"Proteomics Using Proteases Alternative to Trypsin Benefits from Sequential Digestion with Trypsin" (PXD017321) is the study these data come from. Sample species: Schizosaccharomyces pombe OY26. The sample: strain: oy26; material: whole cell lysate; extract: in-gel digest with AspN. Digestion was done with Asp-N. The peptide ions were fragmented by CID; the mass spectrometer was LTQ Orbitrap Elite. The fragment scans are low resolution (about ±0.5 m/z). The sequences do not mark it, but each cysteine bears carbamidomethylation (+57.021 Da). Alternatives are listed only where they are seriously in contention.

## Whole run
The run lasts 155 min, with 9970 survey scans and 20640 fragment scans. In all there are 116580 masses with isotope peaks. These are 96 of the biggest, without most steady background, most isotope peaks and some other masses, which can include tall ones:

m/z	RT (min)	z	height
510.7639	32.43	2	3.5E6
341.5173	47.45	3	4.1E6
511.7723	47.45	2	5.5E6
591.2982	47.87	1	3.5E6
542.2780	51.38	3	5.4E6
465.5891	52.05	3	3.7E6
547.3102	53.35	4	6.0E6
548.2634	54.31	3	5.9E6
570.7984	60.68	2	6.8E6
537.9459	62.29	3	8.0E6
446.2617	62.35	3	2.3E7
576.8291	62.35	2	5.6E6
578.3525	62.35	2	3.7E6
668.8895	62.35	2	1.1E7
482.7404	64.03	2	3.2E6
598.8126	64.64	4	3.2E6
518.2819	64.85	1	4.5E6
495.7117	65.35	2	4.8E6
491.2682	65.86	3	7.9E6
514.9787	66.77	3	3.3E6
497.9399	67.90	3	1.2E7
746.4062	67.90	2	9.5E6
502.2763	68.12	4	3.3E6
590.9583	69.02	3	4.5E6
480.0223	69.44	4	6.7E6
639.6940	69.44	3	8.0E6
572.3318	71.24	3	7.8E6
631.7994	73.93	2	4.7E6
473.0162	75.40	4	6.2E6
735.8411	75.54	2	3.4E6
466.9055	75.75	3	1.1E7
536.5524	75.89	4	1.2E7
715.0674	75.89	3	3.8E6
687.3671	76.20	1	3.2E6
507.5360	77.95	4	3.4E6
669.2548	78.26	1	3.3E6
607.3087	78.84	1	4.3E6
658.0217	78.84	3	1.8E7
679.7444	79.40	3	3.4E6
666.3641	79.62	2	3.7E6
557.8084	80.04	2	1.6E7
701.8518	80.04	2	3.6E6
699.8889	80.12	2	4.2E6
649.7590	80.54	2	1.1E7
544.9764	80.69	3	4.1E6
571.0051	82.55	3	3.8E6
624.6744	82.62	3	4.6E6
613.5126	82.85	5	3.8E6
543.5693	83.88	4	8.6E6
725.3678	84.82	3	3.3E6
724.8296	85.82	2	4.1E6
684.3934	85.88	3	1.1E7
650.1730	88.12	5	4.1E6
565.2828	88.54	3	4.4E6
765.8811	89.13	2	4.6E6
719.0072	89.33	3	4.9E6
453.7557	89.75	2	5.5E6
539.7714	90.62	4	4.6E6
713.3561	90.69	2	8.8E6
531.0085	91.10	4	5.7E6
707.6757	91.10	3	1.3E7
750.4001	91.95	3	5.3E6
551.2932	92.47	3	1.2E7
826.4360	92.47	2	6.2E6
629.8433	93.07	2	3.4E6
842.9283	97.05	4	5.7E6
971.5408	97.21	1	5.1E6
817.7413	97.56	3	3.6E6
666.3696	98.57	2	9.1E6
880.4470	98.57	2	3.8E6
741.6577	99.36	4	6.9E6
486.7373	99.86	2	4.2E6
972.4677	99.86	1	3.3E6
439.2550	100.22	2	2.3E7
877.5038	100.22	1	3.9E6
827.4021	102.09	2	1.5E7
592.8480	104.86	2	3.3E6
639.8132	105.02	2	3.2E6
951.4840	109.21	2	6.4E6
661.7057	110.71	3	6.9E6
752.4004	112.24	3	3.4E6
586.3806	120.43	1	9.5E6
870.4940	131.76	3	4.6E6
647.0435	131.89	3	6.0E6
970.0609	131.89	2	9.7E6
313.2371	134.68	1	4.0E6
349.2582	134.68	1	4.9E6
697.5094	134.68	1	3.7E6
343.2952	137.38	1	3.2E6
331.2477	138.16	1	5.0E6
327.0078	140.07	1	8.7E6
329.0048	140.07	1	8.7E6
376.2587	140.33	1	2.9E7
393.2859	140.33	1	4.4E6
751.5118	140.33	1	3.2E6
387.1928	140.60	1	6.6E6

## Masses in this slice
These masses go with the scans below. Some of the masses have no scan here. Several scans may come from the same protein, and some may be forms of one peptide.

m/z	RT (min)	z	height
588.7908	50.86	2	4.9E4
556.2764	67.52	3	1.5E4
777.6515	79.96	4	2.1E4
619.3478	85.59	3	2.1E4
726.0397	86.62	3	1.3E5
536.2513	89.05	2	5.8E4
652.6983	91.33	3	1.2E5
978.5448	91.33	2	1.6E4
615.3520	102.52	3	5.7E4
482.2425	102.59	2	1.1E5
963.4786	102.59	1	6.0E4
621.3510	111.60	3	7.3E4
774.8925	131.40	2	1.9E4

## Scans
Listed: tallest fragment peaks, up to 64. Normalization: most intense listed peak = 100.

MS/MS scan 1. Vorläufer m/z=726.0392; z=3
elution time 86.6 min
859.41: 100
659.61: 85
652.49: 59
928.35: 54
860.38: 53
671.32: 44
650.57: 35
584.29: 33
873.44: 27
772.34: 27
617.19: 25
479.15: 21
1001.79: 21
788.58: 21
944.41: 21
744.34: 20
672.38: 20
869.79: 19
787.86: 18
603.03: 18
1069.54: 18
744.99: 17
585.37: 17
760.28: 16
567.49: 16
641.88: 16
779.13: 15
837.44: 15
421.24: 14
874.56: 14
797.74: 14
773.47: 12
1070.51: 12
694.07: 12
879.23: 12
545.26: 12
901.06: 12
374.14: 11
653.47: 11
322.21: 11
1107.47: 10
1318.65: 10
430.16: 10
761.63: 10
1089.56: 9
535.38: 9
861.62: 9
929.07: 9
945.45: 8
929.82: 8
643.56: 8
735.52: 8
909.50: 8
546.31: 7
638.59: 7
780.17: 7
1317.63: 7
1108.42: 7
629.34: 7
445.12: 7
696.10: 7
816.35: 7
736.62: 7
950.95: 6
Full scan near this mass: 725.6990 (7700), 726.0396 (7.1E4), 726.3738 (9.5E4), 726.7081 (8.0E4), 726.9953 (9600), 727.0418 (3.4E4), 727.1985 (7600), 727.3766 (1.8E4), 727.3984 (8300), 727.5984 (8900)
Fragment ions: 322.21 y2 +FR, 421.24 y3 +V, 584.29 y4 +Y, 671.32 y5 +S, 772.34 y6 +T, 873.44 y7 +T, 944.41 y8 +A, 1107.47 y9 +Y, 1317.63 y11 +PI, 659.61 y11++, 909.50 y16++, 760.28 b8, 859.41 b9 +V, 430.16 b9++, 1069.54 b11 +PI, 535.38 b11++, 652.49 b13++ +YA, 928.35 b18++, 1001.79 b19++ +F, 735.52 y13-H2O++, 950.95 y17-H2O++, 694.07 b14-H2O++, 787.86 b16-H2O++, 744.34 y13++ or b15-H2O++, 585.37 y4 M+1, 672.38 y5 M+1, 773.47 y6 M+1, 860.38 b9 M+1, 874.56 y7 M+1, 945.45 y8 M+1, 1070.51 b11 M+1, 1108.42 y9 M+1
First choice: DAATSSRAVPIYATTSYVFR, almost certain, 99%
From: Homocysteine synthase (met17, O13326)

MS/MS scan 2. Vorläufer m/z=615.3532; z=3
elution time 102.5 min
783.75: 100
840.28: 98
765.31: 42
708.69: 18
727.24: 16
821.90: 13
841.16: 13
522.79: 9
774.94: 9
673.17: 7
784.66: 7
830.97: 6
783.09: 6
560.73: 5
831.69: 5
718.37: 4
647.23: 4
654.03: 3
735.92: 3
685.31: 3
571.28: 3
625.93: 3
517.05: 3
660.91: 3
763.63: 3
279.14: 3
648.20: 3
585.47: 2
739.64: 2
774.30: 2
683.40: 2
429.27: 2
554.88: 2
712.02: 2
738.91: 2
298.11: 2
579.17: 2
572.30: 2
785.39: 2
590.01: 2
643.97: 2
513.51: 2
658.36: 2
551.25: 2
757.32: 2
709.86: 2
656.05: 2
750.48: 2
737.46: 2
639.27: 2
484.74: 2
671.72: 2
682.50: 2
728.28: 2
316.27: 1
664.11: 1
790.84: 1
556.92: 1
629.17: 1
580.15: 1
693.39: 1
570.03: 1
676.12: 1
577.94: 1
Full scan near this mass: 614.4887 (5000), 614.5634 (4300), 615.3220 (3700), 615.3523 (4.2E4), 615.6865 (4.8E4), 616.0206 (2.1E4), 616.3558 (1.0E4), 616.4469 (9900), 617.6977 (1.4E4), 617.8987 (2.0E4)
Fragment ions: 279.14 y2 +LF, 708.69 y13++, 765.31 y14++ +I, 821.90 y15++ +I, 429.27 b4, 647.23 b6 +AF, 727.24 b14++, 783.75 b15++ +I, 840.28 b16++ +L, 298.11 b3-H2O, 522.79 y9++ or b15+++, 774.94 b15-NH3++ or b15-H2O++
First choice: DSIIAFGPKRVGPNILF, almost certain, 99%
From: Ribosome assembly protein 1 (ria1, O74945)

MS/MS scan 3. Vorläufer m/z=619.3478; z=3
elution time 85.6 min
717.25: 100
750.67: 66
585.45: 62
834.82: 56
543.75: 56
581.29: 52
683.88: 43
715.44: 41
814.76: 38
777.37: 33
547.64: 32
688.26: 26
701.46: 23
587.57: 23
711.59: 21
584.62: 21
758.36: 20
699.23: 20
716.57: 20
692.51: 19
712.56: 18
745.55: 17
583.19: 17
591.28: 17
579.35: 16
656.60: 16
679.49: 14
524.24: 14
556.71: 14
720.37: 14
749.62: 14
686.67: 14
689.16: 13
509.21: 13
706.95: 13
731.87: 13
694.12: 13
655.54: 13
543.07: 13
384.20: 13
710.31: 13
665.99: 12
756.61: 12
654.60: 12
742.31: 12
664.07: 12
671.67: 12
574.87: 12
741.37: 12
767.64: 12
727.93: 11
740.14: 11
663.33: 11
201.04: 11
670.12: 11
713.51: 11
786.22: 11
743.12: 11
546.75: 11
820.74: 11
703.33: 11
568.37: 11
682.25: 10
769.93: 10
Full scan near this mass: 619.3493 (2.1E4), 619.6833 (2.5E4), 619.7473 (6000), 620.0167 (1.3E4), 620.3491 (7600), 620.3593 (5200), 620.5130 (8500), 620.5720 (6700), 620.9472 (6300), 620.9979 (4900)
Fragment ions: 750.67 y13++, 814.76 y14++ +K, 543.75 y14+++, 581.29 y15+++ +L, 201.04 a2, 686.67 y12++ or b12++
First choice: DLKKCVALSEEVIRPV, about even, 55%
From: MutS protein homolog 1 (msh1, O13921), if the peptide is right

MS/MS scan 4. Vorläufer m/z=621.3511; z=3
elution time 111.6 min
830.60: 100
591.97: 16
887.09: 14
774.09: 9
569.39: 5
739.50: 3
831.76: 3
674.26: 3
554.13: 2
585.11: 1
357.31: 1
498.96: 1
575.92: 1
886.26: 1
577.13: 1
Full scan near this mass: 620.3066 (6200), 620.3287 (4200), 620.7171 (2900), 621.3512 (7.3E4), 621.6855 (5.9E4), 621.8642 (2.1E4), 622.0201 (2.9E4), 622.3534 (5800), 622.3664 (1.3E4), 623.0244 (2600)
Fragment ions: 774.09 b14++, 830.60 b15++ +I, 887.09 b16++ +I, 591.97 b16+++, 674.26 y13-H2O++, 569.39 a5, 739.50 a7
First choice: DLIRVAVGIEHIDDIIA, about even, 60%
From: Homocysteine synthase (met17, O13326), if the peptide is right

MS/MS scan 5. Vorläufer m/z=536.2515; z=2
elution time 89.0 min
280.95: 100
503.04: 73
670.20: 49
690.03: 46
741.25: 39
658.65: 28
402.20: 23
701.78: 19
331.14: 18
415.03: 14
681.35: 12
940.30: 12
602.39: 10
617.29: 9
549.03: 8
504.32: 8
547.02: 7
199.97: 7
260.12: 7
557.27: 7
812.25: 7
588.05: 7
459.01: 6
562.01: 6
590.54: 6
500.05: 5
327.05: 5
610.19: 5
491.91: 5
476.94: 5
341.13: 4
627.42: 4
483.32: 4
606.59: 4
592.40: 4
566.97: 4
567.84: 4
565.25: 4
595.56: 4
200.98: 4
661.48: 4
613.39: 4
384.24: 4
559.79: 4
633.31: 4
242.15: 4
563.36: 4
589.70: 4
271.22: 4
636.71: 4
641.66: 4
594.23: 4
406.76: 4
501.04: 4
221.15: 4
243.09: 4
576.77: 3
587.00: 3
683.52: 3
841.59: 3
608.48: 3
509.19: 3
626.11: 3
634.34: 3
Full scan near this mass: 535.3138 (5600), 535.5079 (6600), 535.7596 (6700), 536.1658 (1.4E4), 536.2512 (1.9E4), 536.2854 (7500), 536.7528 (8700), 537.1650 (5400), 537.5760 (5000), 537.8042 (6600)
Fragment ions: 260.12 y2 +QI, 331.14 y3 +A, 402.20 y4 +A, 557.27 b5, 670.20 b6 +L, 741.25 b7 +A, 812.25 b8 +A, 940.30 b9 +Q, 242.15 y2-H2O, 384.24 y4-H2O
First choice: DDPNDLAAQI, almost certain, 99%
From: Homocysteine synthase (met17, O13326)

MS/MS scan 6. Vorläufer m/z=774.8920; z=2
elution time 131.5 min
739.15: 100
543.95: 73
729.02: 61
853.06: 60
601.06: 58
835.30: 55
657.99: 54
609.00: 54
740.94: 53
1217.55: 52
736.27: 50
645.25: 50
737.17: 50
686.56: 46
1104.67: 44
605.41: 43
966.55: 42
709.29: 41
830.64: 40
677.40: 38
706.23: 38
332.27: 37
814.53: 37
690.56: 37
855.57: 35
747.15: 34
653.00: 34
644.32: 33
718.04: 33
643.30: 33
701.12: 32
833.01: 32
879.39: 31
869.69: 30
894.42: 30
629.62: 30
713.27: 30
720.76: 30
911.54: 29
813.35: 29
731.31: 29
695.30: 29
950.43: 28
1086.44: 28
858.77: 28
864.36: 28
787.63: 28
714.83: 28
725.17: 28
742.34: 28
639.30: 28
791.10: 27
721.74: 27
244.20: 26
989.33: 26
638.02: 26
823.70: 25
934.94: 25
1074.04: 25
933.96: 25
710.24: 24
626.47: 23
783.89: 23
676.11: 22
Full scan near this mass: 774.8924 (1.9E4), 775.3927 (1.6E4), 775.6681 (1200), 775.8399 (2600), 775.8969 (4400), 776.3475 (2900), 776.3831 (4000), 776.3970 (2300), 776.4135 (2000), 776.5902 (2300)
Fragment ions: 332.27 y3 +AEL, 736.27 y6 +CLM, 601.06 b5, 813.35 b7 +VI, 1086.44 b9 +CL, 1217.55 b10 +M
First choice: DLSREVICLMAEL, more likely than not, 70%
From: Nucleoporin alm1 (alm1, Q9UTK5), if the peptide is right

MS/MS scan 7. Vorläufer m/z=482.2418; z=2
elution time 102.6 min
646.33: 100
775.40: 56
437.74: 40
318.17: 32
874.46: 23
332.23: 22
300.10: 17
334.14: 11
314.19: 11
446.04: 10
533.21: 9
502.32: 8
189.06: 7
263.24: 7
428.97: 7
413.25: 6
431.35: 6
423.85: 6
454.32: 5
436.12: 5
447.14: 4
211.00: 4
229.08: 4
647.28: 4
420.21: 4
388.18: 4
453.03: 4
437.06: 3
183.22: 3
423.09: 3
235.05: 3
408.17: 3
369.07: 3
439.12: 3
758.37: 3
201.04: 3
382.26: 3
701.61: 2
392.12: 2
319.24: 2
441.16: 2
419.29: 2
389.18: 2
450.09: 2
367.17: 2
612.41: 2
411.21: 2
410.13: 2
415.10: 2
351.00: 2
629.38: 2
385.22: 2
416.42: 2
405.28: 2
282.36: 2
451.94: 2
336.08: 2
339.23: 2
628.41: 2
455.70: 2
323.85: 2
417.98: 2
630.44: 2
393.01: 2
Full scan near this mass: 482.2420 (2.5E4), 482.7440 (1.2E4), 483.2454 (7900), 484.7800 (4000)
Fragment ions: 189.06 y2 +VA, 318.17 y3 +E, 431.35 y4 +L, 502.32 y5 +A, 263.24 b2 +DF, 334.14 b3 +A, 533.21 b5 +QA, 646.33 b6 +L, 775.40 b7 +E, 874.46 b8 +V, 300.10 y3-H2O, 413.25 y4-H2O, 612.41 y6-H2O, 629.38 b6-NH3, 758.37 b7-NH3, 235.05 a2, 647.28 b6 M+1
First choice: DFAQALEVA, almost certain, 99%
From: Homocysteine synthase (met17, O13326)

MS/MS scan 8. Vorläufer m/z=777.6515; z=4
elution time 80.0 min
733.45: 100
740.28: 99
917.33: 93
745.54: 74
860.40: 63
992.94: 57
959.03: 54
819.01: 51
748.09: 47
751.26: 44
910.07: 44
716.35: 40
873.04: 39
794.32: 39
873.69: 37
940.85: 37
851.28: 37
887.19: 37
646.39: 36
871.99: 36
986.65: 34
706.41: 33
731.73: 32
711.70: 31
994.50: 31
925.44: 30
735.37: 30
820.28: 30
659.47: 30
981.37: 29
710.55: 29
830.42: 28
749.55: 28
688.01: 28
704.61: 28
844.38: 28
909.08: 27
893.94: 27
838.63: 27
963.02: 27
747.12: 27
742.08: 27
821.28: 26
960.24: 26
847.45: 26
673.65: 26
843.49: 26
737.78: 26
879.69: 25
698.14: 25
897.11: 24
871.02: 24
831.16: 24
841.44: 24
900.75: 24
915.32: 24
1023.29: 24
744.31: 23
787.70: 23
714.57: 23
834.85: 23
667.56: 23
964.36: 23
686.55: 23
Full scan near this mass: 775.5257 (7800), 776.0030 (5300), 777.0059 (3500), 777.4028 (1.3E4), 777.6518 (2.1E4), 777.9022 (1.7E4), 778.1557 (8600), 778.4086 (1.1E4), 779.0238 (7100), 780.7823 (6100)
Fragment ions: 860.40 y15++, 871.02 b16++, 917.33 y16++ or y25+++
First choice: DEIMKPLSSGESLPKKEEEVTKSPSFTL with an M+1 precursor, about even, 60%; else VKRFKEDHFSFMFKKEENYAIITLS, less likely, 30%
More than one sequence is compatible with the scan.
From: Uncharacterized WD repeat-containing protein C1773.01 (SPBC1773.01, O94560), if the peptide is right

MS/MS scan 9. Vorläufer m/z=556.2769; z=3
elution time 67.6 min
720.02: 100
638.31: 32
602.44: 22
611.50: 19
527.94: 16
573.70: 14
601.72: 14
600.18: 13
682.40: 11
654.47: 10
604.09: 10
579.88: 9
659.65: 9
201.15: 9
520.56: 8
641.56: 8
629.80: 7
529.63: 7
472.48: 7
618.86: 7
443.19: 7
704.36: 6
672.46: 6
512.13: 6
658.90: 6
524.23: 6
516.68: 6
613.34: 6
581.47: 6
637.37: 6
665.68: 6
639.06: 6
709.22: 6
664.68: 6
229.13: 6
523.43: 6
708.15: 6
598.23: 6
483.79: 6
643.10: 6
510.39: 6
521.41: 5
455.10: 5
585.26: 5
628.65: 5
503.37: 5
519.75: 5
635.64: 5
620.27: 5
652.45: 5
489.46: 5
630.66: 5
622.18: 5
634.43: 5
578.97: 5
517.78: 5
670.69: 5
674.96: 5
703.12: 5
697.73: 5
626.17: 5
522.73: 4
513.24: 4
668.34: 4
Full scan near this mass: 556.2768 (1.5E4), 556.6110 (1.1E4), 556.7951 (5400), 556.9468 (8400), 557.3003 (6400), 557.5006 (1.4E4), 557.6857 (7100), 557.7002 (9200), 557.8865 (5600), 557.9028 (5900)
Fragment ions: no assignments
First choice: unknown

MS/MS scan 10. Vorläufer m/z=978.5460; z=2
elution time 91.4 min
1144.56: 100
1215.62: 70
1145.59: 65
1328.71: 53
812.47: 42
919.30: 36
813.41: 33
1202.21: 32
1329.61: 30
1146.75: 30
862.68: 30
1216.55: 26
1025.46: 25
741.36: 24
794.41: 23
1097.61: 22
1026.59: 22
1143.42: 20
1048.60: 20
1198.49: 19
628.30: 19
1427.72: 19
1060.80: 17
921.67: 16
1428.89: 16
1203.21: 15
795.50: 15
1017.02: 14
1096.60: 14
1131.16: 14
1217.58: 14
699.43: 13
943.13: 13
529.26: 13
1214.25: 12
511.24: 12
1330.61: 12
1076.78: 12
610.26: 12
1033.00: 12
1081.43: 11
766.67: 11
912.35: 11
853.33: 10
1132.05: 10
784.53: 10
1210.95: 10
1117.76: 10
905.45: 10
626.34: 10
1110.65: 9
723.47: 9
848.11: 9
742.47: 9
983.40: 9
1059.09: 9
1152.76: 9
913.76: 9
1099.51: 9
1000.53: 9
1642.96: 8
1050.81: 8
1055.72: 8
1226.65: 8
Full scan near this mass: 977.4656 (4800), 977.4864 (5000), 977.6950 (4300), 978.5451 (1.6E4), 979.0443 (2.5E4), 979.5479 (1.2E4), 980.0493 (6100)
Fragment ions: 813.41 y7, 1144.56 y10 +PAY, 1215.62 y11 +A, 1328.71 y12 +I, 1427.72 y13 +V, 529.26 b5, 628.30 b6 +V, 741.36 b7 +I, 812.47 b8 +A, 919.30 b17++, 511.24 b5-H2O, 610.26 b6-H2O, 723.47 b7-H2O, 794.41 b8-H2O, 1226.65 b12-H2O, 784.53 a8, 742.47 b7 M+1, 1145.59 y10 M+1, 1216.55 y11 M+1, 1329.61 y12 M+1, 1428.89 y13 M+1
First choice: DAKTLVIAPAYTTHLQLT, highly likely, 90%
From: Homocysteine synthase (met17, O13326)

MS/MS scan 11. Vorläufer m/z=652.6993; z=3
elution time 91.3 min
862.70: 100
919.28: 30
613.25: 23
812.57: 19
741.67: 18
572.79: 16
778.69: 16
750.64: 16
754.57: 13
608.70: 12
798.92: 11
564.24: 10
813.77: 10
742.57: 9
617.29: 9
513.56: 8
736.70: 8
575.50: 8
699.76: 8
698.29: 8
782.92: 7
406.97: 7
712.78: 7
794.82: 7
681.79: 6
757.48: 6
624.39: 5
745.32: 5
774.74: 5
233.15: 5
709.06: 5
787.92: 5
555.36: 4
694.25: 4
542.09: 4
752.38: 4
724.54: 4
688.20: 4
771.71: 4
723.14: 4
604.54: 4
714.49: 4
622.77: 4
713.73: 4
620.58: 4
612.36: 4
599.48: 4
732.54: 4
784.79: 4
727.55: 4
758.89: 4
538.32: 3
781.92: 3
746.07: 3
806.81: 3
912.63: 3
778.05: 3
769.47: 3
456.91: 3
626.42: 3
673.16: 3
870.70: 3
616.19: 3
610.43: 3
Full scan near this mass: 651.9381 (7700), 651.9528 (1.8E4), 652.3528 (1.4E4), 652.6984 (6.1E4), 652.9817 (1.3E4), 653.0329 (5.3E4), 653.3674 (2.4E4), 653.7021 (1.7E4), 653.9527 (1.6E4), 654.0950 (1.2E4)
The same neutral mass as scan 10, at another charge and at about the same time. Shared peaks include scan 10's b7, b8 and b17++.
Fragment ions: 608.70 y11++, 741.67 b7, 812.57 b8 +A, 572.79 b11++ +PAY, 798.92 b15++, 862.70 b16++ +Q, 919.28 b17++ +L, 613.25 b17+++, 742.57 b7 M+1
First choice: DAKTLVIAPAYTTHLQLT, almost certain, 99%
From: Homocysteine synthase (met17, O13326)

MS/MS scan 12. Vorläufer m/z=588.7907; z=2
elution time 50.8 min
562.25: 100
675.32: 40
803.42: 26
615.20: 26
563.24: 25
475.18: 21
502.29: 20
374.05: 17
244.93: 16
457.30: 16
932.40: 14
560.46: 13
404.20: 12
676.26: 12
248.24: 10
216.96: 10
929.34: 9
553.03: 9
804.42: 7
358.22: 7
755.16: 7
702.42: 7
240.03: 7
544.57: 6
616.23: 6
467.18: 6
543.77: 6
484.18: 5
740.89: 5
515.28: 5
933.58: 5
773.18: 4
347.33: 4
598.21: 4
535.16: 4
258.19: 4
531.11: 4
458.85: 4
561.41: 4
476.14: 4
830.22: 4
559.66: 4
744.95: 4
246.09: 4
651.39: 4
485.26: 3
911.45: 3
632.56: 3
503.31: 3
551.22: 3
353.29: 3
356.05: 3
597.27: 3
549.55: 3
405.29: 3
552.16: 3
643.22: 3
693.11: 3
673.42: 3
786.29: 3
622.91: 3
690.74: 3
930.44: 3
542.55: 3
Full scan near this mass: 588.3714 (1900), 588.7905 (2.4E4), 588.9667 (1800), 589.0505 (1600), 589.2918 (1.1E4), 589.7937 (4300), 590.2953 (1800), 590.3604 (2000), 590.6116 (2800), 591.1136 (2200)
Fragment ions: 248.24 y2 +TK, 404.20 y4 +GV, 475.18 y5 +A, 562.25 y6 +S, 675.32 y7 +I, 803.42 y8 +Q, 932.40 y9 +E, 244.93 b2 +DE, 374.05 b3 +E, 502.29 b4 +Q, 615.20 b5 +I, 773.18 b7 +SA, 830.22 b8 +G, 929.34 b9 +V, 457.30 y5-H2O, 356.05 b3-H2O, 484.18 b4-H2O, 597.27 b5-H2O, 598.21 b5-NH3, 755.16 b7-H2O, 216.96 a2, 405.29 y4 M+1, 476.14 y5 M+1, 503.31 b4 M+1, 563.24 y6 M+1, 616.23 b5 M+1, 676.26 y7 M+1, 804.42 y8 M+1, 930.44 b9 M+1, 933.58 y9 M+1
First choice: DEEQISAGVTK, almost certain, 99%
From: Homocysteine synthase (met17, O13326)

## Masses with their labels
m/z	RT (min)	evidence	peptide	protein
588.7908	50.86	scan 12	DEEQISAGVTK	met17
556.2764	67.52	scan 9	no label	-
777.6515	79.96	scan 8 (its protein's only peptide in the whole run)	DEIMKPLSSGESLPKKEEEVTKSPSFTL with an M+1 precursor (uncertain)	SPBC1773.01, if the peptide is right (rests on one peptide)
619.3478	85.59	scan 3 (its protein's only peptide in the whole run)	DLKKCVALSEEVIRPV (uncertain)	msh1, if the peptide is right (rests on one peptide)
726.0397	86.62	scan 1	DAATSSRAVPIYATTSYVFR	met17
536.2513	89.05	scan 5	DDPNDLAAQI	met17
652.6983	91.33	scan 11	DAKTLVIAPAYTTHLQLT	met17
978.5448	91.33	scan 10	DAKTLVIAPAYTTHLQLT	met17
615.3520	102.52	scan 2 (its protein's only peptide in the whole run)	DSIIAFGPKRVGPNILF	ria1 (rests on one peptide)
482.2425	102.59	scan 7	DFAQALEVA	met17
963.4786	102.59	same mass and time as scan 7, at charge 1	DFAQALEVA	met17
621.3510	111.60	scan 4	DLIRVAVGIEHIDDIIA (uncertain)	met17, if the peptide is right
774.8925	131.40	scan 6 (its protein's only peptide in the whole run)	DLSREVICLMAEL (uncertain)	alm1, if the peptide is right (rests on one peptide)

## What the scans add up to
- Scans 1, 5, 7, 10, 11 and 12: 5 peptides of Homocysteine synthase (met17, O13326). These scans cover residues 20-39, 136-145, 375-403 and 421-429 of its 429 residues. Scan 4 may belong here too.